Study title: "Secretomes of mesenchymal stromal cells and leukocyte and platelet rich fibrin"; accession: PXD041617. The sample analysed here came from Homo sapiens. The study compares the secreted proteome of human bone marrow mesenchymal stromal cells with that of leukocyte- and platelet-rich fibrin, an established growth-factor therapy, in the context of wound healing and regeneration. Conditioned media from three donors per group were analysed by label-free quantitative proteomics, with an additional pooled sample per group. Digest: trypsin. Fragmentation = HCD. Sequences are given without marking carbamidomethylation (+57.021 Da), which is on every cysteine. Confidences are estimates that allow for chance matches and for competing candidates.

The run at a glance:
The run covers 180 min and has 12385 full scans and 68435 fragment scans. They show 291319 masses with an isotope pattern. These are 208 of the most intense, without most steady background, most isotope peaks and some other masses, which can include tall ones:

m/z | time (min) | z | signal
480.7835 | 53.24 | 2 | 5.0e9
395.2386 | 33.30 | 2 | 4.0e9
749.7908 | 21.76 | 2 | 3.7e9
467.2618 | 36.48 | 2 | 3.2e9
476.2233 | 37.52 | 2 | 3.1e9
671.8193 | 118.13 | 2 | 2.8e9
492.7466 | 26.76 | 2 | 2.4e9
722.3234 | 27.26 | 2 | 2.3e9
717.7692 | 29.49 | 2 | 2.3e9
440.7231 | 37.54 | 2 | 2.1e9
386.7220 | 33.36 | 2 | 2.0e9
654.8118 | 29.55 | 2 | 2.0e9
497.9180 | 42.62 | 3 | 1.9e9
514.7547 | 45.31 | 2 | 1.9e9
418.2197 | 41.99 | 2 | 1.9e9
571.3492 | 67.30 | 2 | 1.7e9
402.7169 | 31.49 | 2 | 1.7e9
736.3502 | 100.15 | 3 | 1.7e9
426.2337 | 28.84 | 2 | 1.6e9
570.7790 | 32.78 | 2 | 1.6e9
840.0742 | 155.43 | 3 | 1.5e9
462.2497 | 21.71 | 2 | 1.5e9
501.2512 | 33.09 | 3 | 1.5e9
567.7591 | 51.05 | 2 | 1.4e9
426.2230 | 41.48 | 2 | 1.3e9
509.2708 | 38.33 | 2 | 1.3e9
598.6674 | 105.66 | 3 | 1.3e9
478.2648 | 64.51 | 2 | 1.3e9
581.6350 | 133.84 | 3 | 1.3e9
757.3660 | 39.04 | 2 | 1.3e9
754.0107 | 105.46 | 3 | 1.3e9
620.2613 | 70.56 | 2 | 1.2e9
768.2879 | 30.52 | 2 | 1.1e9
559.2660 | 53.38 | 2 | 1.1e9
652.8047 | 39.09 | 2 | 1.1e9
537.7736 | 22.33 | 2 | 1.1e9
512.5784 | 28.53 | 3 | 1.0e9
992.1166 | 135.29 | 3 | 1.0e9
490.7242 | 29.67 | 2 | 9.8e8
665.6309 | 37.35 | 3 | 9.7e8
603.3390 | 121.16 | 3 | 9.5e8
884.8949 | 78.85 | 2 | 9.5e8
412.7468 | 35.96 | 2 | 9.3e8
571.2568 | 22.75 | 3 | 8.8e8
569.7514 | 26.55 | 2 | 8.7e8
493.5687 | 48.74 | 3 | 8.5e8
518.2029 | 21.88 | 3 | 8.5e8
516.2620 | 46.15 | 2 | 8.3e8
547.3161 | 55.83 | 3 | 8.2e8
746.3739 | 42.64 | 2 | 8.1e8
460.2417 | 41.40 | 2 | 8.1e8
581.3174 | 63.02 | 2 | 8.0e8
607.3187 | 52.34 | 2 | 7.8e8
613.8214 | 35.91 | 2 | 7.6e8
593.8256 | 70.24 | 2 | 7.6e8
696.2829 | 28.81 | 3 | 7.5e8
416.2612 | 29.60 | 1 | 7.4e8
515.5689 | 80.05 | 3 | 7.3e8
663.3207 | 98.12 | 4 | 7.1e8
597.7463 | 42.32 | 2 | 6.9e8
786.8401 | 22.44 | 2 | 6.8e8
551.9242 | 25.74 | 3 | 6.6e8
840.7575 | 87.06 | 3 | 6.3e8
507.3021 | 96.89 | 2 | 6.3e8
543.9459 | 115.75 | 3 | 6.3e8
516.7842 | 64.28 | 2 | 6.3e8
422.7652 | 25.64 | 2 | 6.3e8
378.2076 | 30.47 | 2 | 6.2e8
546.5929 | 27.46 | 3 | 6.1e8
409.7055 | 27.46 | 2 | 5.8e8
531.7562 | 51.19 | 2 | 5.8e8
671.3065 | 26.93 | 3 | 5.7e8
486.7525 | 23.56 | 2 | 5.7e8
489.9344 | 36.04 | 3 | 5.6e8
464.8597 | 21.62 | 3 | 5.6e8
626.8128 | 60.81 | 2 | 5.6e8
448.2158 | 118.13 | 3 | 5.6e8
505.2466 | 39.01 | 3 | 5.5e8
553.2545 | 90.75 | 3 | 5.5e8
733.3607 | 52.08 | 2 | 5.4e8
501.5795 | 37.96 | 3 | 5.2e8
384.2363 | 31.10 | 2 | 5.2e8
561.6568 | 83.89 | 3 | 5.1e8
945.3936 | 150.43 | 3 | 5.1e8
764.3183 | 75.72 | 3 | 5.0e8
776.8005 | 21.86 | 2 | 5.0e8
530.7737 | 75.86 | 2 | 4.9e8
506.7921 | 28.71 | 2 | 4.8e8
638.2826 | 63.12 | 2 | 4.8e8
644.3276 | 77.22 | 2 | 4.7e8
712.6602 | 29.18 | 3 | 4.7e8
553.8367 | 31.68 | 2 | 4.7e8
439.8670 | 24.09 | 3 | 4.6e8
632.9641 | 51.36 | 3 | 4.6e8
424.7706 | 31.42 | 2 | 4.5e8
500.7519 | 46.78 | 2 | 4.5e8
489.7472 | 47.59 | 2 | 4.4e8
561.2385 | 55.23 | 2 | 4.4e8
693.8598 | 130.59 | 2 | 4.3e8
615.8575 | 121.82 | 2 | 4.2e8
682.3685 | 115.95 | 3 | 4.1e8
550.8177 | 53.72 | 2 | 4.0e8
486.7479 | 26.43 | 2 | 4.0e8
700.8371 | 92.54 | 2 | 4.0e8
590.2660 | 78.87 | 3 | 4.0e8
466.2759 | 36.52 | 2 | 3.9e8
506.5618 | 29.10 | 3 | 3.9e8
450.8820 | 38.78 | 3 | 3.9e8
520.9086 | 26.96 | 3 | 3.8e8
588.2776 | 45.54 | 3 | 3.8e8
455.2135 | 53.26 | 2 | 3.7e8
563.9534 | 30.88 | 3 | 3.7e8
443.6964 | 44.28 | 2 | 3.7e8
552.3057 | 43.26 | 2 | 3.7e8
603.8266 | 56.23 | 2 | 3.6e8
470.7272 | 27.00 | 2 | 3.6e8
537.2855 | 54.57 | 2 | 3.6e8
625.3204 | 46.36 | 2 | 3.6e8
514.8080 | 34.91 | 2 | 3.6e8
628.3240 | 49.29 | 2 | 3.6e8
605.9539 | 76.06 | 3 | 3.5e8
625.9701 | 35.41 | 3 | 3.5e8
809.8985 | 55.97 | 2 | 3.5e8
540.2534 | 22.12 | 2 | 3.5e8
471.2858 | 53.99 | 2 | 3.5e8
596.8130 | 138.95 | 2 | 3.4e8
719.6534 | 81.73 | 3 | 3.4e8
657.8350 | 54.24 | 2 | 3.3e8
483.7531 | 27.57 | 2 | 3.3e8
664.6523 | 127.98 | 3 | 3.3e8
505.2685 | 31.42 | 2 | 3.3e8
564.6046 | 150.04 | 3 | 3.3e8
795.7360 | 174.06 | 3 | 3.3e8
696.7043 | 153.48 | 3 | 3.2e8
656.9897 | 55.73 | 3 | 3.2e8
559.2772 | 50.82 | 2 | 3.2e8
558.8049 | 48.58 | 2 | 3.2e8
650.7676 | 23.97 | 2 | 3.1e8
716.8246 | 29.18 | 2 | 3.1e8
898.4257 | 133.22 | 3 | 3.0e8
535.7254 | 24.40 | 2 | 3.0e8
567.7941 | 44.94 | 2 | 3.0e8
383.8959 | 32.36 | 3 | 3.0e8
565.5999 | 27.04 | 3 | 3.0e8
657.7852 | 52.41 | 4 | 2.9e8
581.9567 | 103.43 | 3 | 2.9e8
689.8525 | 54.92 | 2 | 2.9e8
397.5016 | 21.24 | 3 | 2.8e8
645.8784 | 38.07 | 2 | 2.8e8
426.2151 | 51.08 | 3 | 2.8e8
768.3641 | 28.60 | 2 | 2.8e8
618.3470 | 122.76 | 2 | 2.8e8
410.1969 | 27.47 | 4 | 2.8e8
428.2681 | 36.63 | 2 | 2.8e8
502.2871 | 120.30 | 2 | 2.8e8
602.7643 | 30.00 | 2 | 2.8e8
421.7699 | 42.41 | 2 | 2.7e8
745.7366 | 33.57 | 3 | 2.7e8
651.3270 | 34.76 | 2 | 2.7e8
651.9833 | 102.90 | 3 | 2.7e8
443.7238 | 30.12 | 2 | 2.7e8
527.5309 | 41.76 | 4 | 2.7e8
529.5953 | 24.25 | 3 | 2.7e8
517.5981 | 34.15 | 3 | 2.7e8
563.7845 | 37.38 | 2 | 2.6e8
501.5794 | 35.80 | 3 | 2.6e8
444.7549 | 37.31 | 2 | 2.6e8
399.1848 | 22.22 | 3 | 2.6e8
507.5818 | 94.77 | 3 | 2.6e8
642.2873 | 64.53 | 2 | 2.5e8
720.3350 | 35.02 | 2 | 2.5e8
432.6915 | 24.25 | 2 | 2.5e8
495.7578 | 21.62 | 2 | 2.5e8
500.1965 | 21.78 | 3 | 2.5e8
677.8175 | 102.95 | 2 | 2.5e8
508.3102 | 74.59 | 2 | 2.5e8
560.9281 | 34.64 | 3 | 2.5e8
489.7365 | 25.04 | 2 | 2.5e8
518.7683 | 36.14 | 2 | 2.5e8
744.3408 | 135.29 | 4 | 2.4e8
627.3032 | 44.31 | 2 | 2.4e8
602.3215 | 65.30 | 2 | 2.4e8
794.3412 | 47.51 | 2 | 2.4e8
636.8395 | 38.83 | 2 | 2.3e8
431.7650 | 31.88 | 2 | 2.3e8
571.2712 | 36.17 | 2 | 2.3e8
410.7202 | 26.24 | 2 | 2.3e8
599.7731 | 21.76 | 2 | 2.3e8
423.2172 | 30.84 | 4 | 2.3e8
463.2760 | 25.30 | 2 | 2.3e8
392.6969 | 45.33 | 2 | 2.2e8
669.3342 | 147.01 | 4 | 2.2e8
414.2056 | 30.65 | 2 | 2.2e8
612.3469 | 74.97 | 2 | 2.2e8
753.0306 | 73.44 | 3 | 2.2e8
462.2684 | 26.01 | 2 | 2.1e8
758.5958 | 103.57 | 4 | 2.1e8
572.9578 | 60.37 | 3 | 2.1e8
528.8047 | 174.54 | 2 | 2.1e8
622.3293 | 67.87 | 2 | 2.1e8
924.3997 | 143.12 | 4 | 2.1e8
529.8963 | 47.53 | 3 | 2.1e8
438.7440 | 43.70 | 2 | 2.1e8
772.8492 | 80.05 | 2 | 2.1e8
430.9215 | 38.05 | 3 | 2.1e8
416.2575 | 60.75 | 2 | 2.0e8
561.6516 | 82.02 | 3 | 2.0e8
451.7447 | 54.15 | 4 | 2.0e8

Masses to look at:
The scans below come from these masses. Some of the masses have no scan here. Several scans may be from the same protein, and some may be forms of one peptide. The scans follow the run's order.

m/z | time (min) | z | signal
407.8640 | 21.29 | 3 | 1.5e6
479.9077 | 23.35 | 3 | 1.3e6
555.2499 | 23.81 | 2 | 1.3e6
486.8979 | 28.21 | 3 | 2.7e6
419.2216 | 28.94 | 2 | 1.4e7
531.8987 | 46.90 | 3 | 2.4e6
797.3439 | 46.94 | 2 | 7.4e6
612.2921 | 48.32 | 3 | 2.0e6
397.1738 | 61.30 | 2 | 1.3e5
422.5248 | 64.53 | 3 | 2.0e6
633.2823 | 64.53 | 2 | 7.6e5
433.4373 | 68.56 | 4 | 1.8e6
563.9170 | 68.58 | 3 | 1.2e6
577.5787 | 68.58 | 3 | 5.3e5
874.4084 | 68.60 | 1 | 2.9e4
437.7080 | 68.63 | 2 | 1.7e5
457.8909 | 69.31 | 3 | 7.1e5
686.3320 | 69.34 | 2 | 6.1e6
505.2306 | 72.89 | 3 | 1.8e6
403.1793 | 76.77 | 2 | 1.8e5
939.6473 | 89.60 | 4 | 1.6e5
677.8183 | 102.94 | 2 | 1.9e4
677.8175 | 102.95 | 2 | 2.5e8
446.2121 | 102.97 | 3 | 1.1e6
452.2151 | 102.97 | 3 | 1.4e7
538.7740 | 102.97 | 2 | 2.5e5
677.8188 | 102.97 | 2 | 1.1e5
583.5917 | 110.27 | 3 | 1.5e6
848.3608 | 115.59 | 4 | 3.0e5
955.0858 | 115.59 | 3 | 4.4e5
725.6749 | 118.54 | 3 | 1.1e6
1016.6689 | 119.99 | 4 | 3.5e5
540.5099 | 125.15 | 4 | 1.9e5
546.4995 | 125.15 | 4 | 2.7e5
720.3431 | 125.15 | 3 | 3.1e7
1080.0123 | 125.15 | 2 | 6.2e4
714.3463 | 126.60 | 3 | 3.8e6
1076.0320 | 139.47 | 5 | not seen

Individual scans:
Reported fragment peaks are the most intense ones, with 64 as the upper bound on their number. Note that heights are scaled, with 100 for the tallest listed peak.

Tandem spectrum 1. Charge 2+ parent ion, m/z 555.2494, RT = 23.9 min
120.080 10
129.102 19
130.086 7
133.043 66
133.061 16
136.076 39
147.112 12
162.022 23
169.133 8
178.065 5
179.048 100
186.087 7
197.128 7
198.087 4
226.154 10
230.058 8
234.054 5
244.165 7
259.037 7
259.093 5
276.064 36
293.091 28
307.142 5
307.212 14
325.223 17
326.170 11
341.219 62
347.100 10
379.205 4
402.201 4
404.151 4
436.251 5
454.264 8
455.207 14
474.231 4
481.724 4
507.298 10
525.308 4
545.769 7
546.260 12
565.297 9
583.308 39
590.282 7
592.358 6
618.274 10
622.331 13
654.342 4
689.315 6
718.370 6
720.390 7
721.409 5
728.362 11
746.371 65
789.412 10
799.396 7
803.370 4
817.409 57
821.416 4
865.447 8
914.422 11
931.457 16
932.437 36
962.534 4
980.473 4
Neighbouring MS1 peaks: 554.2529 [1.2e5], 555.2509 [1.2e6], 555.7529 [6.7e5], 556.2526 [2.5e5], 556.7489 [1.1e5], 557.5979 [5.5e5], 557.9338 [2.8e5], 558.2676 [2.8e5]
Assignments: 179.048 (y1 +C), 293.091 (y2 +N), 226.154 (b2 +KP), 325.223 (b3 +V), 454.264 (b4 +E), 583.308 (b5 +E), 746.371 (b6 +Y), 817.409 (b7 +A), 931.457 (b8 +N), 276.064 (y2-NH3), 347.100 (y3-NH3), 307.212 (b3-H2O), 436.251 (b4-H2O), 565.297 (b5-H2O), 728.362 (b6-H2O), 799.396 (b7-H2O), 914.422 (b8-NH3), 789.412 (a7), 169.133 (int PV-CO), 186.087 (int AN), 197.128 (int PV), 259.093 (int EE), 326.170 (int PVE), 618.274 (int PVEEY), 689.315 (int PVEEYA), 133.043 (imm C(cam)), 136.076 (imm Y)
Putative peptide: KPVEEYANC (confidence 0.99)
Source protein: Serotransferrin (TF, P02787)

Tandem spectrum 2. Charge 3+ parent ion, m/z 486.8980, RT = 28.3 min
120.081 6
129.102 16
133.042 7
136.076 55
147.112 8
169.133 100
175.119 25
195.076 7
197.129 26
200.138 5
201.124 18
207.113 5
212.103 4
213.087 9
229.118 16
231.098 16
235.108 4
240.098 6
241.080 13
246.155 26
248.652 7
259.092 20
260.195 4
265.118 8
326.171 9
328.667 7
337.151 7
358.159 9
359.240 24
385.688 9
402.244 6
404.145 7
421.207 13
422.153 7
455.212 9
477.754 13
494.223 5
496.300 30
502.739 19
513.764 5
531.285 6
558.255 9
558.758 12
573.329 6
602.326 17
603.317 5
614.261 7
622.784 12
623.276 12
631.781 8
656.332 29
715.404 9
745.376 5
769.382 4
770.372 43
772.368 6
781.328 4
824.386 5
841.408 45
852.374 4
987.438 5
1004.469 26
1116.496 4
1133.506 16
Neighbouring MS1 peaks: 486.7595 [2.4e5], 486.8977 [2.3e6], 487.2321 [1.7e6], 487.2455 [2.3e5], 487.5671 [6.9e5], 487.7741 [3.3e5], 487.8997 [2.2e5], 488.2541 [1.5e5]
Assignments: 175.119 (y1 +R), 246.155 (y2 +A), 359.240 (y3 +L), 496.300 (y4 +H), 248.652 (y4²⁺), 656.332 (y5 +C), 328.667 (y5²⁺), 770.372 (y6 +N), 385.688 (y6²⁺), 841.408 (y7 +A), 421.207 (y7²⁺), 1004.469 (y8 +Y), 502.739 (y8²⁺), 1133.506 (y9 +E), 631.781 (y10²⁺ +E), 197.129 (b2 +PV), 326.171 (b3 +E), 455.212 (b4 +E), 824.386 (y7-NH3), 987.438 (y8-NH3), 494.223 (y8-NH3²⁺), 1116.496 (y9-NH3), 558.255 (y9-H2O²⁺), 622.784 (y10-H2O²⁺), 623.276 (y10-NH3²⁺), 169.133 (a2), 201.124 (int VE-CO), 207.113 (int YA-CO), 229.118 (int VE), 231.098 (int EE-CO), 235.108 (int YA), 241.080 (int EE-H2O), 259.092 (int EE), 358.159 (int VEE), 404.145 (int EEY-H2O), 422.153 (int EEY), 133.042 (imm C(cam)), 136.076 (imm Y), 558.758 (y9-H2O²⁺ 13C)
Putative peptide: PVEEYANCHLAR (confidence 0.99)
Source protein: Serotransferrin (TF, P02787)

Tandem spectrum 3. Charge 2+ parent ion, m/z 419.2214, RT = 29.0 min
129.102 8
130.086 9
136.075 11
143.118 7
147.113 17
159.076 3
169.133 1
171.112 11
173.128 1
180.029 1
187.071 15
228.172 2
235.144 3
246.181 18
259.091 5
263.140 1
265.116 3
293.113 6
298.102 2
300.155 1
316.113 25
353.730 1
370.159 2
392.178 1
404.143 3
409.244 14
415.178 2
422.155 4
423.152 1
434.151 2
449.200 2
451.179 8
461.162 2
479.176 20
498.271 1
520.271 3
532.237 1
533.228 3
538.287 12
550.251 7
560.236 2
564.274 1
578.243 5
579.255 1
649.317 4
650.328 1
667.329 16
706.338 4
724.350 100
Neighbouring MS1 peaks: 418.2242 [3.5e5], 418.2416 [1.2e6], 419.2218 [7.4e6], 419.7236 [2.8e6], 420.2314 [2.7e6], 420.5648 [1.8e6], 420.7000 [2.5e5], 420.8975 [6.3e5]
Assignments: 147.113 (y1 +K), 246.181 (y2 +V), 409.244 (y3 +Y), 538.287 (y4 +E), 667.329 (y5 +E), 724.350 (y6 +G), 171.112 (b2 +LG), 300.155 (b3 +E), 129.102 (y1-H2O), 130.086 (y1-NH3), 228.172 (y2-H2O), 520.271 (y4-H2O), 649.317 (y5-H2O), 706.338 (y6-H2O), 143.118 (a2), 159.076 (int GE-CO), 187.071 (int GE), 235.144 (int YV-CO), 259.091 (int EE), 263.140 (int YV), 265.116 (int EY-CO), 293.113 (int EY), 298.102 (int GEE-H2O), 316.113 (int GEE), 392.178 (int EYV), 404.143 (int EEY-H2O), 422.155 (int EEY), 479.176 (int GEEY), 136.075 (imm Y)
Putative peptide: LGEEYVK (confidence 0.99)
Source protein: Serotransferrin (TF, P02787) (or a close relative)

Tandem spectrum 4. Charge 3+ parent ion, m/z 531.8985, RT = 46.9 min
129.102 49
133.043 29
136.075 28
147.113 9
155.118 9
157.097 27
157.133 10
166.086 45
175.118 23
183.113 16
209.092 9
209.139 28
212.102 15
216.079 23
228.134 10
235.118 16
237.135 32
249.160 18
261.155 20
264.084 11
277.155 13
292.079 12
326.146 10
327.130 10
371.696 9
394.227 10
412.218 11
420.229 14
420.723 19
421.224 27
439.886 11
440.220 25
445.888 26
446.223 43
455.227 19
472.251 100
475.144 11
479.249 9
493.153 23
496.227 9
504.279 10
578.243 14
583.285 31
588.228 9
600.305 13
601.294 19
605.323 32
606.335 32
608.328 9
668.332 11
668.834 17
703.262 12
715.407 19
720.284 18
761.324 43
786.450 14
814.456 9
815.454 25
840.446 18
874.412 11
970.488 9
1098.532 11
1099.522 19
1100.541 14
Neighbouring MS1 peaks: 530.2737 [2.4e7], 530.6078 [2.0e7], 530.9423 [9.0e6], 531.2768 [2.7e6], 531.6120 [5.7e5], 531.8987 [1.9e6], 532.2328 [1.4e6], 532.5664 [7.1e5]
Assignments: 147.113 (y1 +K), 261.155 (y2 +N), 472.251 (y4 +PN), 601.294 (y5 +E), 761.324 (y6 +C), 874.412 (y7 +L), 292.079 (b2 +CM), 493.153 (b5 +GSG), 720.284 (b7 +LN), 129.102 (y1-H2O), 455.227 (y4-NH3), 583.285 (y5-H2O), 475.144 (b5-H2O), 588.228 (b6-H2O), 133.043 (a1), 264.084 (a2), 326.146 (int PNN)
Putative peptide: CMGSGLNLCEPNNK (confidence 0.99)
Source protein: Serotransferrin (TF, P02787)

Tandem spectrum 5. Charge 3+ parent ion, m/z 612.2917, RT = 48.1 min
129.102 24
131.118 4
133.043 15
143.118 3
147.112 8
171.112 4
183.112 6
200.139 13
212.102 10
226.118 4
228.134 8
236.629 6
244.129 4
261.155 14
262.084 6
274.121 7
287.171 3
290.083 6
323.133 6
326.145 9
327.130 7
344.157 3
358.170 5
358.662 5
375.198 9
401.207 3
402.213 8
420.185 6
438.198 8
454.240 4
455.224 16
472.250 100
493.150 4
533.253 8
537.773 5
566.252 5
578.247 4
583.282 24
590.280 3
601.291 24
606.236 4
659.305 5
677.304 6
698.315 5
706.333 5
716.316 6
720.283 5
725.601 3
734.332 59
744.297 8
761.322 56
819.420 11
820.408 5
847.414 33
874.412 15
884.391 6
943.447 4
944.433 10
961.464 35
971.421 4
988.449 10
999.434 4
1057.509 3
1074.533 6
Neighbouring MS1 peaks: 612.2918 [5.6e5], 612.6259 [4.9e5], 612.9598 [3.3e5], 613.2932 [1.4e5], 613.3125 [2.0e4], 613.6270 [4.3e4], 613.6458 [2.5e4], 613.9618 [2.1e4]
Against scan 4, the neutral mass is about 241.18 Da heavier. Recurring here: scan 4's y1, y2, y4, y5, y6 and y7. Moved by the same mass: scan 4's b2 to 533.253 (b4 here), b5 to 734.332 (b7 here), b7 to 961.464 (b9 here).
Assignments: 147.112 (y1 +K), 261.155 (y2 +N), 375.198 (y3 +N), 472.250 (y4 +P), 236.629 (y4²⁺), 601.291 (y5 +E), 761.322 (y6 +C), 874.412 (y7 +L), 988.449 (y8 +N), 402.213 (b3 +KLC), 533.253 (b4 +M), 590.280 (b5 +G), 677.304 (b6 +S), 734.332 (b7 +G), 847.414 (b8 +L), 961.464 (b9 +N), 1074.533 (b10 +L), 537.773 (b10²⁺), 129.102 (y1-H2O), 244.129 (y2-NH3), 358.170 (y3-NH3), 454.240 (y4-H2O), 455.224 (y4-NH3), 583.282 (y5-H2O), 744.297 (y6-NH3), 971.421 (y8-NH3), 659.305 (b6-H2O), 716.316 (b7-H2O), 358.662 (b7-H2O²⁺), 943.447 (b9-H2O), 944.433 (b9-NH3), 1057.509 (b10-NH3), 706.333 (a7), 819.420 (a8), 143.118 (int GL-CO), 171.112 (int GL), 200.139 (int LN-CO), 212.102 (int PN), 228.134 (int LN), 274.121 (int LC), 326.145 (int PNN), 133.043 (imm C(cam))
Putative peptide: KLCMGSGLNLCEPNNK (confidence 0.99)
Source protein: Serotransferrin (TF, P02787)

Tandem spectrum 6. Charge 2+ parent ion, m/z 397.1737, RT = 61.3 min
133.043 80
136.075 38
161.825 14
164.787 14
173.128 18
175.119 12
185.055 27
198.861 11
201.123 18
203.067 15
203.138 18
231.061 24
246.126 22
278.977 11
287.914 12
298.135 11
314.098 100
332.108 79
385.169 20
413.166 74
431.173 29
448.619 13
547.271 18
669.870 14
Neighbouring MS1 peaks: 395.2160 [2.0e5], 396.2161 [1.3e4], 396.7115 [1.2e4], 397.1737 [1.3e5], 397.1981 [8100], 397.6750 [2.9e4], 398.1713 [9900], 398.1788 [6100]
Assignments: 203.138 (y2 +LA), 231.061 (b2 +DD), 332.108 (b3 +T), 431.173 (b4 +V), 314.098 (b3-H2O), 413.166 (b4-H2O), 203.067 (a2), 173.128 (int TV-CO), 201.123 (int TV), 133.043 (imm C(cam))
Putative peptide: DDTVCLA (confidence 0.95)
Source protein: Serotransferrin (TF, P02787)

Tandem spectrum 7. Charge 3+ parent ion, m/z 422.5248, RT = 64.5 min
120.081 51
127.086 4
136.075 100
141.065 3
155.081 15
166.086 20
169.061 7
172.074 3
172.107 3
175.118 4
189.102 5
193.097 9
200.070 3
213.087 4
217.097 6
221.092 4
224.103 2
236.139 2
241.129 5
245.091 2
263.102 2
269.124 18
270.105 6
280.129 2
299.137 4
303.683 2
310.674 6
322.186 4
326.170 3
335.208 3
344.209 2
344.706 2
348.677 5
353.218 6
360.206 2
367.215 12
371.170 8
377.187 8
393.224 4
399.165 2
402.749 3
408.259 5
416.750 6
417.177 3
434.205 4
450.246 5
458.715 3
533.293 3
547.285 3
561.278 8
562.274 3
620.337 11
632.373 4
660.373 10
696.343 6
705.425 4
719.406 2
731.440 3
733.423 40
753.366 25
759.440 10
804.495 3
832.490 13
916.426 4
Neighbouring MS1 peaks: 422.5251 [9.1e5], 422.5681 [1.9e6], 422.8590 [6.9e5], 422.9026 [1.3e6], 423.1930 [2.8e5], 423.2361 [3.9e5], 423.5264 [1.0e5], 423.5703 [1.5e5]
Assignments: 175.118 (y1 +R), 322.186 (y2 +F), 393.224 (y3 +A), 450.246 (y4 +G), 696.343 (y6 +YT[Dehydrated]), 348.677 (y6²⁺), 753.366 (y7 +G), 377.187 (y7²⁺), 916.426 (y8 +Y), 458.715 (y8²⁺), 169.061 (b2-H2O), 141.065 (int T[Dehydrated]G), 193.097 (int GY-CO), 221.092 (int GY), 120.081 (imm F), 136.075 (imm Y)
Putative peptide: EGYYGYT[Dehydrated]GAFR (confidence 0.90)
Source protein: Serotransferrin (TF, P02787)

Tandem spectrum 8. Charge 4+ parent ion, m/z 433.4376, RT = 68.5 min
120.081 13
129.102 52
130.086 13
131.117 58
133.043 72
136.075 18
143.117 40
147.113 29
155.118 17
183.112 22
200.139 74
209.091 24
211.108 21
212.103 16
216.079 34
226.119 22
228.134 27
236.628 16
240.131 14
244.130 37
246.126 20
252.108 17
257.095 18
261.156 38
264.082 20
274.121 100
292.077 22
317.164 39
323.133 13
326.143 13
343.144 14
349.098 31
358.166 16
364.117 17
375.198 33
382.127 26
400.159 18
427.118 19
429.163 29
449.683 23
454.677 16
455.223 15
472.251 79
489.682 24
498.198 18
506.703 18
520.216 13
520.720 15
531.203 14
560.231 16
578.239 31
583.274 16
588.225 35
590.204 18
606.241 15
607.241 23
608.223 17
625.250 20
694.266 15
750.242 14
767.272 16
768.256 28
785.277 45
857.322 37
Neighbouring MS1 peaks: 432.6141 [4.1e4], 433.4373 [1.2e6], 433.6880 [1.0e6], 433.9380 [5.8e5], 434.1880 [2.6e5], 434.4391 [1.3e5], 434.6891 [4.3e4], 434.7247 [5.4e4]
Compared with scan 5, this peptide measures about 104.13 Da lighter. Shared peaks include that scan's y1, y2, y3, y4 and y4²⁺.
Assignments: 147.113 (y1 +K), 261.156 (y2 +N), 375.198 (y3 +N), 472.251 (y4 +P), 236.628 (y4²⁺), 625.250 (y5 +E[Cation:Al]), 785.277 (y6 +C), 449.683 (y7²⁺ +L), 506.703 (y8²⁺ +N), 274.121 (b2 +LC), 606.241 (b6), 129.102 (y1-H2O), 130.086 (y1-NH3), 244.130 (y2-NH3), 455.223 (y4-NH3), 607.241 (y5-H2O), 608.223 (y5-NH3), 767.272 (y6-H2O), 768.256 (y6-NH3), 498.198 (y8-NH3²⁺), 531.203 (b5-H2O), 588.225 (b6-H2O), 246.126 (a2), 578.239 (a6), 326.143 (int PNN), 349.098 (int CMG), 133.043 (imm C(cam))
Putative peptide: LCMGSGLNLCEPNNK with an aluminium ion in place of three protons (+23.958 Da) (unlocalised) (confidence 0.90)
Source protein: Serotransferrin (TF, P02787)

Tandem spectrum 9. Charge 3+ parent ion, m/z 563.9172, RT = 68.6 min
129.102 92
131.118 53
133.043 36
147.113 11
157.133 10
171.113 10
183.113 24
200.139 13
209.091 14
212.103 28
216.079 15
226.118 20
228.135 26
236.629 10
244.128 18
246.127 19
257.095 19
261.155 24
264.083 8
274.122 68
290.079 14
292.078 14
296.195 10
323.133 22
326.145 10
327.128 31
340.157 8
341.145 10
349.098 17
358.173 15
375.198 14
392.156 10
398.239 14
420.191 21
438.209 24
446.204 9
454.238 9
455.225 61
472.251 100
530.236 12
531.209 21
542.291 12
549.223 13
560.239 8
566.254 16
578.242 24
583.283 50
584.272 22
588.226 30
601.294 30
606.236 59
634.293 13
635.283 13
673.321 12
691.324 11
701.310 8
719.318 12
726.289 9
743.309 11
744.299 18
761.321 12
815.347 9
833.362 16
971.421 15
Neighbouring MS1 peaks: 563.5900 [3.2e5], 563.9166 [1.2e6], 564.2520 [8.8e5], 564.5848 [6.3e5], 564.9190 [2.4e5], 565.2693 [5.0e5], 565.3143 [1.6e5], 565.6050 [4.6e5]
Assignments: no assignments
Putative peptide: no reliable match

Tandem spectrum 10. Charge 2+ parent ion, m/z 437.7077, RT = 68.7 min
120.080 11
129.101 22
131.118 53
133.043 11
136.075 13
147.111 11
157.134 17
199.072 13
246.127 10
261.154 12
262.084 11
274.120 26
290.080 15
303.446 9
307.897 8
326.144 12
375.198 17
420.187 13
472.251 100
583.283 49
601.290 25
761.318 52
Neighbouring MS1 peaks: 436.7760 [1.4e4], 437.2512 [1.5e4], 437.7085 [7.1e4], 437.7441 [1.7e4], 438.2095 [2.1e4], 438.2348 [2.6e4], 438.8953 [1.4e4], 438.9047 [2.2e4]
Relative to scan 4, the neutral mass is about 719.27 Da lighter. Shared peaks include scan 4's y1, y2, y4, y5 and y6.
Assignments: 147.111 (y1 +K), 261.154 (y2 +N), 375.198 (y3 +N), 472.251 (y4 +P), 601.290 (y5 +E), 761.318 (y6 +C), 274.120 (b2 +LC), 129.101 (y1-H2O), 583.283 (y5-H2O), 246.127 (a2), 262.084 (int CE-CO), 290.080 (int CE), 326.144 (int PNN), 133.043 (imm C(cam))
Putative peptide: LCEPNNK (confidence 0.99)
Source protein: Serotransferrin (TF, P02787)

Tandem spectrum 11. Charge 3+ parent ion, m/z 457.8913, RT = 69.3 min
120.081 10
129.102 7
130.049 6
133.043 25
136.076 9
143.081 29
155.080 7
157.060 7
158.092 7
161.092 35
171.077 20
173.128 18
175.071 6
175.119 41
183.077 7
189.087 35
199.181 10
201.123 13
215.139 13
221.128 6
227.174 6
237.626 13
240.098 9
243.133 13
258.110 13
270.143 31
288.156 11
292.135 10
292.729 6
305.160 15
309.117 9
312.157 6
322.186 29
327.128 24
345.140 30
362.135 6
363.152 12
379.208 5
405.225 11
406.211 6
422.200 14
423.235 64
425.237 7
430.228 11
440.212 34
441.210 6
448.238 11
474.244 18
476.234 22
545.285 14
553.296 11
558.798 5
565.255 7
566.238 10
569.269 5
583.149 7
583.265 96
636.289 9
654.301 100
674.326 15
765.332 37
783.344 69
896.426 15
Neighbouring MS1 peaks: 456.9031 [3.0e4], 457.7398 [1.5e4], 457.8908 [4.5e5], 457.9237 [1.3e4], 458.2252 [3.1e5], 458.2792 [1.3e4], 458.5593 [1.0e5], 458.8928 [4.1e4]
Assignments: 175.119 (y1 +R), 322.186 (y2 +F), 423.235 (y3 +T), 583.265 (y4 +C), 292.135 (y4²⁺), 654.301 (y5 +A), 783.344 (y6 +E), 896.426 (y7 +L), 189.087 (b2 +ST), 363.152 (b4 +SS), 476.234 (b5 +L), 158.092 (y1-NH3), 305.160 (y2-NH3), 405.225 (y3-H2O), 406.211 (y3-NH3), 565.255 (y4-H2O), 566.238 (y4-NH3), 636.289 (y5-H2O), 765.332 (y6-H2O), 171.077 (b2-H2O), 258.110 (b3-H2O), 345.140 (b4-H2O), 161.092 (a2), 448.238 (a5), 157.060 (int SS-H2O), 173.128 (int SL-CO), 175.071 (int SS), 199.181 (int LL-CO), 201.123 (int SL), 215.139 (int LE-CO), 227.174 (int LL), 243.133 (int LE), 270.143 (int SSL-H2O), 288.156 (int SSL), 120.081 (imm F), 133.043 (imm C(cam))
Putative peptide: STSSLLEACTFR (confidence 0.99)
Source protein: Serotransferrin (TF, P02787)

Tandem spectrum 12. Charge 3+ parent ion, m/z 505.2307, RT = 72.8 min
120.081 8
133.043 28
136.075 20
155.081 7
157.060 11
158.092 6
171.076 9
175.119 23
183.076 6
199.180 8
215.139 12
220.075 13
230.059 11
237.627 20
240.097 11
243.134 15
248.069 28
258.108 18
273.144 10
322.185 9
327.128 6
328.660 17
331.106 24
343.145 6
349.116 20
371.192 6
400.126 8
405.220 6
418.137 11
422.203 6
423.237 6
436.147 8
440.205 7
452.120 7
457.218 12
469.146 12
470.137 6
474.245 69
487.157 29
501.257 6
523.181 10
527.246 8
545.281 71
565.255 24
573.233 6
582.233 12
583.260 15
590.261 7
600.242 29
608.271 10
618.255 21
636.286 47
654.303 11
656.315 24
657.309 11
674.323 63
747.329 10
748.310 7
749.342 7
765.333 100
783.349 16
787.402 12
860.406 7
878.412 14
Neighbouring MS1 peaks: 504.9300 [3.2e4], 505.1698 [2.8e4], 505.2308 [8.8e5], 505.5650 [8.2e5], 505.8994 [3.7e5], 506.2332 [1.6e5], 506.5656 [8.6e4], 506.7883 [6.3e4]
Assignments: no assignments
Putative peptide: no reliable match

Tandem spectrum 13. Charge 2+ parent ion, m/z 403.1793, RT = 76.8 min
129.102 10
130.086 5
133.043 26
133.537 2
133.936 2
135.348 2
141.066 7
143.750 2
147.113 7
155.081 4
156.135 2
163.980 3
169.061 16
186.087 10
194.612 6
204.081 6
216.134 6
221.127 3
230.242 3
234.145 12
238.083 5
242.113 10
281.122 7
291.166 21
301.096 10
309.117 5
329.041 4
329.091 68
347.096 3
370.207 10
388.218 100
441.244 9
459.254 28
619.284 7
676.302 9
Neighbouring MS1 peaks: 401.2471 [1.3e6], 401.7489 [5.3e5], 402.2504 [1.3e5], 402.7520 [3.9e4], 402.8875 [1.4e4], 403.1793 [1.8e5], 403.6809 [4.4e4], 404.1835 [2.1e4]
Assignments: 147.113 (y1 +K), 234.145 (y2 +S), 291.166 (y3 +G), 388.218 (y4 +P), 194.612 (y4²⁺), 459.254 (y5 +A), 619.284 (y6 +C), 676.302 (y7 +G), 347.096 (b3 +EGC), 129.102 (y1-H2O), 130.086 (y1-NH3), 216.134 (y2-H2O), 370.207 (y4-H2O), 441.244 (y5-H2O), 221.127 (y5-H2O²⁺), 169.061 (b2-H2O), 329.091 (b3-H2O), 155.081 (int PG), 242.113 (int PGS), 133.043 (imm C(cam))
Putative peptide: EGCAPGSK (confidence 0.99)
Source protein: Serotransferrin (TF, P02787)

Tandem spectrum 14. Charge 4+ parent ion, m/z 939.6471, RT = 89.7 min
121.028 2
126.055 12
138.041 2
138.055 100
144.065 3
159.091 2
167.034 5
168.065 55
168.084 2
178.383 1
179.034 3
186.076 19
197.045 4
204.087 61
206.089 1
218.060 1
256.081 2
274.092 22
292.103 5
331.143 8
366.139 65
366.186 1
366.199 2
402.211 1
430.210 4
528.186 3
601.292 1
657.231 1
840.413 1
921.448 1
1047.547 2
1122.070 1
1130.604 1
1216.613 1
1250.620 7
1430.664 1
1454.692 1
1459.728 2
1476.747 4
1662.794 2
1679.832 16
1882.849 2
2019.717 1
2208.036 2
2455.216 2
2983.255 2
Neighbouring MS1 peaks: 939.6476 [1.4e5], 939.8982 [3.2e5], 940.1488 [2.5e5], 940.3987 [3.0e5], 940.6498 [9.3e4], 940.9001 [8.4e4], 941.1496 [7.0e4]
Assignments: 1047.547 (y9), 218.060 (b2 +CG), 331.143 (b3 +L), 430.210 (b4 +V), 1216.613 (b11), 138.055 (HexNAc fragment oxonium), 144.065 (HexNAc fragment oxonium), 168.065 (HexNAc-2H2O oxonium), 186.076 (HexNAc-H2O oxonium), 204.087 (HexNAc oxonium), 274.092 (NeuAc-H2O oxonium), 292.103 (NeuAc oxonium), 366.139 (HexHexNAc oxonium), 528.186 (Hex2HexNAc oxonium), 657.231 (HexHexNAcNeuAc oxonium), 840.413 (Y1²⁺), 1476.747 (Y0), 1679.832 (Y1)
Putative peptide: CGLVPVLAENYN[Glycan:HexNAc5Hex6NeuAc1]K (confidence 0.90)
Source protein: Serotransferrin (TF, P02787)

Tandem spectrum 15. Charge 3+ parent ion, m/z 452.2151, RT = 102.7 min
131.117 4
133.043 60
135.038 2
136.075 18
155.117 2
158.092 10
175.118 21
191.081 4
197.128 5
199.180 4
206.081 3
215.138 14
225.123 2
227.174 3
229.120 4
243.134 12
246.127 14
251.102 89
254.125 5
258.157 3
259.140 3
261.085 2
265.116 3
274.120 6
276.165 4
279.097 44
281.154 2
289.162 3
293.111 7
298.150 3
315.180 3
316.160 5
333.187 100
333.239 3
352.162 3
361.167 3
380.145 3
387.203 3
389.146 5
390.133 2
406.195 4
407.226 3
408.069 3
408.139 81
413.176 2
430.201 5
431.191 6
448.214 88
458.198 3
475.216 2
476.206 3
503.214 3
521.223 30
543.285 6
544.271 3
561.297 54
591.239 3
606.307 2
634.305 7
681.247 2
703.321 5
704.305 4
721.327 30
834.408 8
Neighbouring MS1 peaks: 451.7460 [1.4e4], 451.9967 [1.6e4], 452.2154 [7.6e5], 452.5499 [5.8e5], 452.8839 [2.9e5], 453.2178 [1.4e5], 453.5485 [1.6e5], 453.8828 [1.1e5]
Assignments: 175.118 (y1 +R), 276.165 (y2 +T), 333.187 (y3 +G), 448.214 (y4 +D), 561.297 (y5 +L), 281.154 (y5²⁺), 721.327 (y6 +C), 361.167 (y6²⁺), 834.408 (y7 +L), 279.097 (b2 +DY), 408.139 (b3 +E), 521.223 (b4 +L), 634.305 (b5 +L), 158.092 (y1-NH3), 258.157 (y2-H2O), 259.140 (y2-NH3), 315.180 (y3-H2O), 316.160 (y3-NH3), 430.201 (y4-H2O), 431.191 (y4-NH3), 543.285 (y5-H2O), 544.271 (y5-NH3), 703.321 (y6-H2O), 704.305 (y6-NH3), 352.162 (y6-H2O²⁺), 261.085 (b2-H2O), 390.133 (b3-H2O), 503.214 (b4-H2O), 251.102 (a2), 380.145 (a3), 606.307 (a5), 199.180 (int LL-CO), 215.138 (int EL-CO), 225.123 (int EL-H2O), 227.174 (int LL), 229.120 (int LD), 243.134 (int EL), 246.127 (int LC-CO), 265.116 (int YE-CO), 274.120 (int LC), 293.111 (int YE), 387.203 (int LLC), 389.146 (int CLD), 406.195 (int YEL), 133.043 (imm C(cam)), 136.075 (imm Y)
Putative peptide: DYELLCLDGTR (confidence 0.99)
Source protein: Serotransferrin (TF, P02787)

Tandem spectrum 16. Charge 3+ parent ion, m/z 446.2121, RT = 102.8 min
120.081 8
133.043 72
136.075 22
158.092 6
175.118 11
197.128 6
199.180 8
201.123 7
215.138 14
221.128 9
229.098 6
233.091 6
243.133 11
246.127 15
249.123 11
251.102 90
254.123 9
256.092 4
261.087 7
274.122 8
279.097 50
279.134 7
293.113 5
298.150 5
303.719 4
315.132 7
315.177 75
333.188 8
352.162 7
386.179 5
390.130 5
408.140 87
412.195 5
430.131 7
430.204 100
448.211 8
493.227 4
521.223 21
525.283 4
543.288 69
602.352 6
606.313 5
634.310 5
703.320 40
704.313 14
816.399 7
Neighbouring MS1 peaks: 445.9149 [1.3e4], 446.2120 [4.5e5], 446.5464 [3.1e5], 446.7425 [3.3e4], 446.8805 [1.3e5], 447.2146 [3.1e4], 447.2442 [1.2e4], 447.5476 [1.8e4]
Assignments: no assignments
Putative peptide: no confident match

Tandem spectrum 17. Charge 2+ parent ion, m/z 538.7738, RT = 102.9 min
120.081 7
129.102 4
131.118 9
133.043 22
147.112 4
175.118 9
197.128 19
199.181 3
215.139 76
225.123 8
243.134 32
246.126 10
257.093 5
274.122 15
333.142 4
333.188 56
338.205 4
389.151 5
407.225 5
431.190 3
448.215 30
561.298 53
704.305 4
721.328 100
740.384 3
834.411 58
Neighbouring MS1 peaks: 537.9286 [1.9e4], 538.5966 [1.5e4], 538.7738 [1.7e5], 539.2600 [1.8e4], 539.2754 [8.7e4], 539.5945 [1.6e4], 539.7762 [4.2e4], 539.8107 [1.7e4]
Compared with scan 15, the neutral mass is about 278.09 Da lighter. The two peak together, so the shorter may have broken off the longer in the ion source. The peaks in common include that scan's y1, y3, y4, y5, y6 and y7. Moved by the same mass: scan 15's b4 to 243.134 (b2 here).
Assignments: 175.118 (y1 +R), 333.188 (y3 +GT), 448.215 (y4 +D), 561.298 (y5 +L), 721.328 (y6 +C), 834.411 (y7 +L), 243.134 (b2 +EL), 431.190 (y4-NH3), 704.305 (y6-NH3), 225.123 (b2-H2O), 338.205 (b3-H2O), 215.139 (a2), 246.126 (int LC-CO), 274.122 (int LC), 389.151 (int CLD), 133.043 (imm C(cam))
Putative peptide: ELLCLDGTR (confidence 0.99)
Source protein: Serotransferrin (TF, P02787)

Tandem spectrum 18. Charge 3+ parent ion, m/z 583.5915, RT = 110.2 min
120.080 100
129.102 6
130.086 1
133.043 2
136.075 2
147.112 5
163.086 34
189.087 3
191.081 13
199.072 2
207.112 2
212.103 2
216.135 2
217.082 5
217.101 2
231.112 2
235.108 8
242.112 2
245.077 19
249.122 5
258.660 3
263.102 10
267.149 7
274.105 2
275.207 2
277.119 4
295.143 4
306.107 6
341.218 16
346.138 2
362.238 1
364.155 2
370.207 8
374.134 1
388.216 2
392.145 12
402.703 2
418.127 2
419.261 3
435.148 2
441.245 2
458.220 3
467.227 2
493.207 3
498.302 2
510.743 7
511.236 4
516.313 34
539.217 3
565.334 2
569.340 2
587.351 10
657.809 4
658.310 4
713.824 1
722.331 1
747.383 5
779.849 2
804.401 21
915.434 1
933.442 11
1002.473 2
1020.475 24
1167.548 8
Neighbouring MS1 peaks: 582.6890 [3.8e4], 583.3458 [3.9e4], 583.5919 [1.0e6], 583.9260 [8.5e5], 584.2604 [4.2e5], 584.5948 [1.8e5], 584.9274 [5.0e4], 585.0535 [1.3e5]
Assignments: 147.112 (y1 +K), 275.207 (y2 +K), 362.238 (y3 +S), 419.261 (y4 +G), 516.313 (y5 +P), 258.660 (y5²⁺), 587.351 (y6 +A), 747.383 (y7 +C), 804.401 (y8 +G), 402.703 (y8²⁺), 933.442 (y9 +E), 467.227 (y9²⁺), 1020.475 (y10 +S), 510.743 (y10²⁺), 1167.548 (y11 +F), 657.809 (y12²⁺ +F), 722.331 (y13²⁺ +E), 779.849 (y14²⁺ +D), 191.081 (b1 +[Carbamyl]-F), 306.107 (b2 +D), 435.148 (b3 +E), 129.102 (y1-H2O), 130.086 (y1-NH3), 498.302 (y5-H2O), 569.340 (y6-H2O), 915.434 (y9-H2O), 458.220 (y9-H2O²⁺), 1002.473 (y10-H2O), 713.824 (y13-NH3²⁺), 163.086 (a1), 189.087 (int SE-CO), 199.072 (int SE-H2O), 207.112 (int FS-CO), 216.135 (int SK), 217.082 (int SE), 235.108 (int FS), 242.112 (int PGS), 245.077 (int DE), 249.122 (int EF-CO), 267.149 (int FF-CO), 274.105 (int SEG), 277.119 (int EF), 295.143 (int FF), 370.207 (int PGSK), 374.134 (int DEF-H2O), 392.145 (int DEF), 539.217 (int DEFF), 120.080 (imm F), 133.043 (imm C(cam)), 658.310 (y12²⁺ 13C)
Putative peptide: [Carbamyl]-FDEFFSEGCAPGSKK (confidence 0.85)
Source protein: Serotransferrin (TF, P02787)

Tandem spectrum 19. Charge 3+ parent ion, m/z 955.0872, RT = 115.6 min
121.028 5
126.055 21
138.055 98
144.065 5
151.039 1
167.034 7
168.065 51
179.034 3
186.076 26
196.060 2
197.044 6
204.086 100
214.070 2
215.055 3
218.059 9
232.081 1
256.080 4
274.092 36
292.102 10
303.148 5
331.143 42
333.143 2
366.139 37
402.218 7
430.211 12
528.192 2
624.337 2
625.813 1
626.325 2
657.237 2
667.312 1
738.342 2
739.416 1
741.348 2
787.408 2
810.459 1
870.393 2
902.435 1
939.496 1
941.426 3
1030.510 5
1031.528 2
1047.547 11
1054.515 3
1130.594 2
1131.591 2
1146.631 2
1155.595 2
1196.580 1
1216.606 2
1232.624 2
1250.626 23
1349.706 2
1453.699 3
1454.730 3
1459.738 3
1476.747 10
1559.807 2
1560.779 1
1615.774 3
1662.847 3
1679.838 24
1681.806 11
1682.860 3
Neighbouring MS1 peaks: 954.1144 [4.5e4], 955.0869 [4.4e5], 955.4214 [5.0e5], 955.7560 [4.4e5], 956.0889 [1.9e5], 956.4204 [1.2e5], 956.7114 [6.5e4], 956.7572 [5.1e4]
Assignments: 667.312 (y5), 738.342 (y6 +A), 1047.547 (y9 +PVL), 218.059 (b2 +CG), 331.143 (b3 +L), 430.211 (b4 +V), 626.325 (b6 +PV), 739.416 (b7 +L), 810.459 (b8 +A), 939.496 (b9 +E), 1216.606 (b11 +NY), 1030.510 (y9-NH3), 303.148 (a3), 402.218 (a4), 138.055 (HexNAc fragment oxonium), 144.065 (HexNAc fragment oxonium), 168.065 (HexNAc-2H2O oxonium), 186.076 (HexNAc-H2O oxonium), 204.086 (HexNAc oxonium), 274.092 (NeuAc-H2O oxonium), 292.102 (NeuAc oxonium), 366.139 (HexHexNAc oxonium), 528.192 (Hex2HexNAc oxonium), 657.237 (HexHexNAcNeuAc oxonium), 1476.747 (Y0), 1679.838 (Y1), 624.337 (int PVLAEN)
Putative peptide: CGLVPVLAENYN[Glycan:HexNAc3Hex3NeuAc1]K (confidence 0.90)
Source protein: Serotransferrin (TF, P02787)

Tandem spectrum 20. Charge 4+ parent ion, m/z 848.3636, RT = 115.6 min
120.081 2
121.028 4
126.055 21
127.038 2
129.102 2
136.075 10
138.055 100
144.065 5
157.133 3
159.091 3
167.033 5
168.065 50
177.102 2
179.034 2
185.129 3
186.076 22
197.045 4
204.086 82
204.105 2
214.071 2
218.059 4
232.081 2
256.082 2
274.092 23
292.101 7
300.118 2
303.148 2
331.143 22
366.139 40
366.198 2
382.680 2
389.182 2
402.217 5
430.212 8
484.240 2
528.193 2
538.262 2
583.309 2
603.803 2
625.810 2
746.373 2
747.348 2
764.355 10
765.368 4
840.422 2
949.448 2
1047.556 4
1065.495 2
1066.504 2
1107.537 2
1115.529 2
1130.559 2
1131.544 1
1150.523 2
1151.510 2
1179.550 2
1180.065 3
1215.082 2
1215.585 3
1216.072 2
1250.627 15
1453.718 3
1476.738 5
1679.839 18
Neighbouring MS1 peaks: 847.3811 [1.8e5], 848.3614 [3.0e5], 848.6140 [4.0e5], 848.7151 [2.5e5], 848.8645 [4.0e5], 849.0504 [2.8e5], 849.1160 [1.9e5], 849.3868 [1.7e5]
Assignments: no assignments
Putative peptide: unknown

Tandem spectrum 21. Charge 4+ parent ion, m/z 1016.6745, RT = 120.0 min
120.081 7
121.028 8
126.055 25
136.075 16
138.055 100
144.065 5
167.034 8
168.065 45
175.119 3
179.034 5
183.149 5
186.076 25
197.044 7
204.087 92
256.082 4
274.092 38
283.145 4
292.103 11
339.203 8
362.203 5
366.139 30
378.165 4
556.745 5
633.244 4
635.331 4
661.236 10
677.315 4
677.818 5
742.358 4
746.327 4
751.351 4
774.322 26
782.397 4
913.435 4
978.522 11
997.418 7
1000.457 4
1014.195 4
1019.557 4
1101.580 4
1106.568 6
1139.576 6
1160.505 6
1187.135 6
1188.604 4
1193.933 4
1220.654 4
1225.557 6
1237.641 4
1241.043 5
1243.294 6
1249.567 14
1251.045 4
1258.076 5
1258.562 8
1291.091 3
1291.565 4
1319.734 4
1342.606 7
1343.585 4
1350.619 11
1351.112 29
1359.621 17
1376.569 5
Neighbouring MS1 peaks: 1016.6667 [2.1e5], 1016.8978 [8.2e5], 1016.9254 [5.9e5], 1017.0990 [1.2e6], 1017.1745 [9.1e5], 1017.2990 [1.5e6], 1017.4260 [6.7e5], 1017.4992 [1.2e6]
Assignments: 175.119 (y1 +R), 742.358 (y5), 913.435 (y7 +GN), 1000.457 (y8 +S), 1160.505 (y9 +C), 1376.569 (y11 +TD), 635.331 (b5), 782.397 (b6 +F), 1139.576 (b10), 138.055 (HexNAc fragment oxonium), 144.065 (HexNAc fragment oxonium), 168.065 (HexNAc-2H2O oxonium), 186.076 (HexNAc-H2O oxonium), 204.087 (HexNAc oxonium), 274.092 (NeuAc-H2O oxonium), 292.103 (NeuAc oxonium), 366.139 (HexHexNAc oxonium), 1258.076 (Y0²⁺), 1359.621 (Y1²⁺), 120.081 (imm F)
Putative peptide: QQQHLFGSNVTDCSGNFCLFR plus an N-glycan of composition HexNAc3Hex4NeuAc1 (+1548.545 Da), site not determined (confidence 0.90)
Source protein: Serotransferrin (TF, P02787)

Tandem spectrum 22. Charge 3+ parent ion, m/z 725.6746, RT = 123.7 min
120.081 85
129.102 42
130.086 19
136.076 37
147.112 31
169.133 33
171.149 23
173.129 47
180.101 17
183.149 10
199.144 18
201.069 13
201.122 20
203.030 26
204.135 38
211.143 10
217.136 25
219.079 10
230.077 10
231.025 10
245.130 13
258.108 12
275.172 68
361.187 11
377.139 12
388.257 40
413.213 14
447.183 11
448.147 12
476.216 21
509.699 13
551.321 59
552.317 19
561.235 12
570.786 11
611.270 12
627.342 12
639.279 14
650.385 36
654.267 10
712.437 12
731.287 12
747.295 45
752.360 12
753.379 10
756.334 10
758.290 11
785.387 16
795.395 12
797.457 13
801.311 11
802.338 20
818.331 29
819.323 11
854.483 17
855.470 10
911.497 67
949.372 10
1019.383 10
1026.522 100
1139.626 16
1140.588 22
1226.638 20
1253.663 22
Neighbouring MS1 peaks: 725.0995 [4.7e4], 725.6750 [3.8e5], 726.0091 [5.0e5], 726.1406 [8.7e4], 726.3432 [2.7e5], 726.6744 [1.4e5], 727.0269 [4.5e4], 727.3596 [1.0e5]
Assignments: 147.112 (y1 +K), 204.135 (y2 +G), 275.172 (y3 +A), 388.257 (y4 +I), 551.321 (y5 +Y), 650.385 (y6 +V), 797.457 (y7 +F), 854.483 (y8 +G), 911.497 (y9 +G), 1026.522 (y10 +D), 1139.626 (y11 +L), 1226.638 (y12 +S), 561.235 (b5), 747.295 (b7 +AD), 818.331 (b8 +A), 949.372 (b9 +M), 129.102 (y1-H2O), 130.086 (y1-NH3), 801.311 (b8-NH3), 1019.383 (b10-NH3), 173.129 (int SL-CO), 201.069 (int MS-H2O), 201.122 (int SL), 219.079 (int MS), 230.077 (int DGG), 258.108 (int GEA), 361.187 (int GGFV), 448.147 (int M[Oxidation]NGE), 120.081 (imm F), 136.076 (imm Y)
Putative peptide: IM[Oxidation]NGEADAMSLDGGFVYIAGK (confidence 0.95)
Source protein: Serotransferrin (TF, P02787)

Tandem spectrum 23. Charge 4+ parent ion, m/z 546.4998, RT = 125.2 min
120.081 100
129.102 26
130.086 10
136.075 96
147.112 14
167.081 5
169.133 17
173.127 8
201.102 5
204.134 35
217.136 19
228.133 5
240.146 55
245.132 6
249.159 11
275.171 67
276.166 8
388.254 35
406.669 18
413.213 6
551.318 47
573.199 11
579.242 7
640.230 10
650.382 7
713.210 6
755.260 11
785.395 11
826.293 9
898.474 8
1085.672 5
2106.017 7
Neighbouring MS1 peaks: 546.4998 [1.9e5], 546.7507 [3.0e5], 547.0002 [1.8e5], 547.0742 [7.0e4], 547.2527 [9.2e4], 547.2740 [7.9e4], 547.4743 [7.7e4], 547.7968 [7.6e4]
Relative to scan 22, this peptide measures about 7.97 Da heavier. Shared peaks include scan 22's y1, y2, y3, y4, y5 and y6. Moved by the same mass: scan 22's b7 to 755.260, b8 to 826.293.
Assignments: 147.112 (y1 +K), 204.134 (y2 +G), 275.171 (y3 +A), 388.254 (y4 +I), 551.318 (y5 +Y), 276.166 (y5²⁺), 650.382 (y6 +V), 245.132 (b2 +IM), 640.230 (b6), 755.260 (b7 +D), 826.293 (b8 +A), 129.102 (y1-H2O), 130.086 (y1-NH3), 217.136 (a2), 120.081 (imm F), 136.075 (imm Y)
Putative peptide: IMNGEADAMSLDGGFVYIAGK + an aluminium ion in place of three protons (+23.958 Da) (site open) (confidence 0.90)
Source protein: Serotransferrin (TF, P02787)

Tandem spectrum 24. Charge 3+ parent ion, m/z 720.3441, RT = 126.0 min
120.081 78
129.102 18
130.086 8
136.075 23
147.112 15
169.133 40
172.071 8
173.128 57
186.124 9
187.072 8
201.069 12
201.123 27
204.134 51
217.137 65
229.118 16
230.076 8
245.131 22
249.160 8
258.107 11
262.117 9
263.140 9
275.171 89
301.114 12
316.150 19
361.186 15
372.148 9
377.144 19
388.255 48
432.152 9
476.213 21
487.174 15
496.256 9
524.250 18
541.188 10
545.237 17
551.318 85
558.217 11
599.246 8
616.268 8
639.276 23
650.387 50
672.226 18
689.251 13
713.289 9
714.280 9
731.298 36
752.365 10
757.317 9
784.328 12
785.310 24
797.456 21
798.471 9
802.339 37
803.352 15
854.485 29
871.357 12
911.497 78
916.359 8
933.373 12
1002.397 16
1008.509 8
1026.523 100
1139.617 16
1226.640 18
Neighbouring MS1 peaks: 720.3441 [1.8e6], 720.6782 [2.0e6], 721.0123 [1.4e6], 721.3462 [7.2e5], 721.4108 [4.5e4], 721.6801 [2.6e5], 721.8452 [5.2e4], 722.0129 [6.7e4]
Relative to scan 22, this peptide measures about 15.99 Da lighter. Recurring here: scan 22's y4, y5, y6, y7, y9, y10, y11 and y12. Shifted by that mass: that scan's b5 to 545.237, b7 to 731.298, b8 to 802.339, b9 to 933.373.
Assignments: 147.112 (y1 +K), 204.134 (y2 +G), 275.171 (y3 +A), 388.255 (y4 +I), 551.318 (y5 +Y), 650.387 (y6 +V), 797.456 (y7 +F), 911.497 (y9 +GG), 1026.523 (y10 +D), 1139.617 (y11 +L), 1226.640 (y12 +S), 245.131 (b2 +IM), 545.237 (b5 +NGE), 731.298 (b7 +AD), 802.339 (b8 +A), 933.373 (b9 +M), 129.102 (y1-H2O), 130.086 (y1-NH3), 186.124 (y2-H2O), 1008.509 (y10-H2O), 599.246 (b6-NH3), 713.289 (b7-H2O), 714.280 (b7-NH3), 784.328 (b8-H2O), 785.310 (b8-NH3), 916.359 (b9-NH3), 1002.397 (b10-H2O), 217.137 (a2), 172.071 (int NG), 173.128 (int SL-CO), 187.072 (int GE), 201.123 (int SL), 229.118 (int LD), 230.076 (int DGG), 258.107 (int GEA), 262.117 (int GGF), 263.140 (int VY), 301.114 (int NGE), 316.150 (int SLD), 361.186 (int GGFV), 372.148 (int NGEA), 377.144 (int DGGF), 432.152 (int MNGE), 120.081 (imm F), 136.075 (imm Y)
Putative peptide: IMNGEADAMSLDGGFVYIAGK (confidence 0.99)
Source protein: Serotransferrin (TF, P02787)

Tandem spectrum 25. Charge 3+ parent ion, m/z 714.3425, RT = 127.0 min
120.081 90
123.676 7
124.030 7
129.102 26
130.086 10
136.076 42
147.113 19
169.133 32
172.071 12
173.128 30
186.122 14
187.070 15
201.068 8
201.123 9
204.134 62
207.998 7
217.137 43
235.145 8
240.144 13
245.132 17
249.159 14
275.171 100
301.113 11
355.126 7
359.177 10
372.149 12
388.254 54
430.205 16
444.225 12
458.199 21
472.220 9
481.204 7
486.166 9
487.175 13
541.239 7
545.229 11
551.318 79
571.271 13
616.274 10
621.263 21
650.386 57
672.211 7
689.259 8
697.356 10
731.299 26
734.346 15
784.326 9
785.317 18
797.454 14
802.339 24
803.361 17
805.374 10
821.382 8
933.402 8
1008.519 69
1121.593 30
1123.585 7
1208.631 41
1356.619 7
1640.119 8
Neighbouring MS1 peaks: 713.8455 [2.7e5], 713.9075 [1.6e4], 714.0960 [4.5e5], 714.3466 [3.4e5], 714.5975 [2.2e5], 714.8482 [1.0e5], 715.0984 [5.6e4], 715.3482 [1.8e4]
Relative to scan 24, this peptide measures about 18.00 Da lighter. Shared peaks include that scan's b8, y1, y2, y3, y4, y5, y6 and y7. Shifted by that mass: that scan's y10 to 1008.519, y11 to 1121.593, y12 to 1208.631.
Assignments: 147.113 (y1 +K), 204.134 (y2 +G), 275.171 (y3 +A), 388.254 (y4 +I), 551.318 (y5 +Y), 650.386 (y6 +V), 797.454 (y7 +F), 1008.519 (y10 +D[Dehydrated]GG), 1121.593 (y11 +L), 1208.631 (y12 +S), 245.132 (b2 +IM), 359.177 (b3 +N), 616.274 (b6 +GEA), 731.299 (b7 +D), 802.339 (b8 +A), 129.102 (y1-H2O), 130.086 (y1-NH3), 186.122 (y2-H2O), 784.326 (b8-H2O), 785.317 (b8-NH3), 217.137 (a2), 172.071 (int NG), 173.128 (int SL-CO), 187.070 (int GE), 201.123 (int SL), 301.113 (int NGE), 372.149 (int NGEA), 120.081 (imm F), 136.076 (imm Y)
Putative peptide: IMNGEADAMSLD[Dehydrated]GGFVYIAGK (confidence 0.85)
Source protein: Serotransferrin (TF, P02787)

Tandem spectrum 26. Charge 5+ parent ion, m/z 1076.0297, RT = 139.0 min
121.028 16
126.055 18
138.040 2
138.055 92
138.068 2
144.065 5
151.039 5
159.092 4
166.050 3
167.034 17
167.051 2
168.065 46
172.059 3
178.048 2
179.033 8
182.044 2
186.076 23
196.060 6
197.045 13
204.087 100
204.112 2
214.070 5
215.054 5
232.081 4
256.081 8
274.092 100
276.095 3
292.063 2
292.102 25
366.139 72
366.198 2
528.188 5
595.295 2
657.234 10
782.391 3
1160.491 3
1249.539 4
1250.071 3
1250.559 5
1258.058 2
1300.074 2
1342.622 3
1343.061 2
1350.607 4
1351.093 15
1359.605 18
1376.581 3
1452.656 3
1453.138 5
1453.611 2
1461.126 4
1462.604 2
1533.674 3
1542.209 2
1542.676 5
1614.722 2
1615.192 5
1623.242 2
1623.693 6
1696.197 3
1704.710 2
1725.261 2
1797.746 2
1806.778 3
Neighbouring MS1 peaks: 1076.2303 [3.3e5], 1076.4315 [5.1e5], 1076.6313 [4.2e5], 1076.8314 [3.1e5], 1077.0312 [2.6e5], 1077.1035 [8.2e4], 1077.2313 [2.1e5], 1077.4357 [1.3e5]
Assignments: 595.295 (y4), 1160.491 (y9), 1376.581 (y11 +TD), 782.391 (b6), 138.055 (HexNAc fragment oxonium), 144.065 (HexNAc fragment oxonium), 168.065 (HexNAc-2H2O oxonium), 186.076 (HexNAc-H2O oxonium), 204.087 (HexNAc oxonium), 274.092 (NeuAc-H2O oxonium), 292.102 (NeuAc oxonium), 366.139 (HexHexNAc oxonium), 528.188 (Hex2HexNAc oxonium), 657.234 (HexHexNAcNeuAc oxonium), 1258.058 (Y0²⁺), 1359.605 (Y1²⁺), 1461.126 (Y2²⁺)
Putative peptide: QQQHLFGSNVTDCSGNFCLFR with an N-glycan of composition HexNAc5Hex6NeuAc3 (+2861.000 Da) (unlocalised) (confidence 0.90)
Source protein: Serotransferrin (TF, P02787)

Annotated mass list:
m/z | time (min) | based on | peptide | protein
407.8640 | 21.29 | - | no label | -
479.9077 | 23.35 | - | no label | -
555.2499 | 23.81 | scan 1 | KPVEEYANC | TF
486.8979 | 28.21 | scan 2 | PVEEYANCHLAR | TF
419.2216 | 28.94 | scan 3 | LGEEYVK | TF (or a close relative)
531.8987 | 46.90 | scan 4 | CMGSGLNLCEPNNK | TF
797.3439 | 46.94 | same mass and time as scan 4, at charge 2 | CMGSGLNLCEPNNK | TF
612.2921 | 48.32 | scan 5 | KLCMGSGLNLCEPNNK | TF
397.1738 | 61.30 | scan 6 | DDTVCLA | TF
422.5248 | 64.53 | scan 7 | EGYYGYT[Dehydrated]GAFR | TF
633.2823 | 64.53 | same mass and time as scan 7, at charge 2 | EGYYGYT[Dehydrated]GAFR | TF
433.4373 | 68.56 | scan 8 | LCMGSGLNLCEPNNK, carrying an aluminium ion in place of three protons (+23.958 Da) at an undetermined site | TF
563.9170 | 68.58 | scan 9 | no label | -
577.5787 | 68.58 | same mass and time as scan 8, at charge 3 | LCMGSGLNLCEPNNK, carrying an aluminium ion in place of three protons (+23.958 Da) at an undetermined site | TF
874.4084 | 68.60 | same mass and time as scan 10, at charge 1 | LCEPNNK | TF
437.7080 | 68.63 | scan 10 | LCEPNNK | TF
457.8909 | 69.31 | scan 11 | STSSLLEACTFR | TF
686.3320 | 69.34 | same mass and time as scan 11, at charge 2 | STSSLLEACTFR | TF
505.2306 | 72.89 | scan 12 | no label | -
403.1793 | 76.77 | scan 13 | EGCAPGSK | TF
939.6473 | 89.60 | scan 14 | CGLVPVLAENYN[Glycan:HexNAc5Hex6NeuAc1]K | TF
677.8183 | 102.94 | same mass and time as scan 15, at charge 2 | DYELLCLDGTR | TF
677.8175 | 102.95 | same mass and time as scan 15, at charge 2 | DYELLCLDGTR | TF
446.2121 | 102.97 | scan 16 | no label | -
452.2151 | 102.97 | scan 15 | DYELLCLDGTR | TF
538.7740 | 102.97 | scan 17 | ELLCLDGTR | TF
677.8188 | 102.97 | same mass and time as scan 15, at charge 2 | DYELLCLDGTR | TF
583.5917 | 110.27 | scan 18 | [Carbamyl]-FDEFFSEGCAPGSKK | TF
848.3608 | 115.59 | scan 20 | no label | -
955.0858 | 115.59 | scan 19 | CGLVPVLAENYN[Glycan:HexNAc3Hex3NeuAc1]K | TF
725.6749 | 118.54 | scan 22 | IM[Oxidation]NGEADAMSLDGGFVYIAGK | TF
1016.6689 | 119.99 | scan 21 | QQQHLFGSNVTDCSGNFCLFR and an N-glycan of composition HexNAc3Hex4NeuAc1 (+1548.545 Da), position not fixed by the fragments | TF
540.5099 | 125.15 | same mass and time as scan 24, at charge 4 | IMNGEADAMSLDGGFVYIAGK | TF
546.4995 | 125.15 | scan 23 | IMNGEADAMSLDGGFVYIAGK with an aluminium ion in place of three protons (+23.958 Da) (unlocalised) | TF
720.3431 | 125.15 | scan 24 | IMNGEADAMSLDGGFVYIAGK | TF
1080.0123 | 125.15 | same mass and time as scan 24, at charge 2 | IMNGEADAMSLDGGFVYIAGK | TF
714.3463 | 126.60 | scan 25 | IMNGEADAMSLD[Dehydrated]GGFVYIAGK | TF
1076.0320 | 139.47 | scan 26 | QQQHLFGSNVTDCSGNFCLFR with an N-glycan of composition HexNAc5Hex6NeuAc3 (+2861.000 Da); the site is not settled | TF

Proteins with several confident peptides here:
- Scans 1, 2, 3, 4, 5, 6, 7, 8, 10, 11, 13, 14, 15, 17, 18, 19, 21, 22, 23, 24, 25 and 26: 17 peptides of Serotransferrin (TF, P02787). These scans cover residues 400-433, 495-509, 515-541, 577-600, 622-642, 652-658, 670-676 and 685-696 of its 698 residues. 1 of the peptides could also come from a close relative.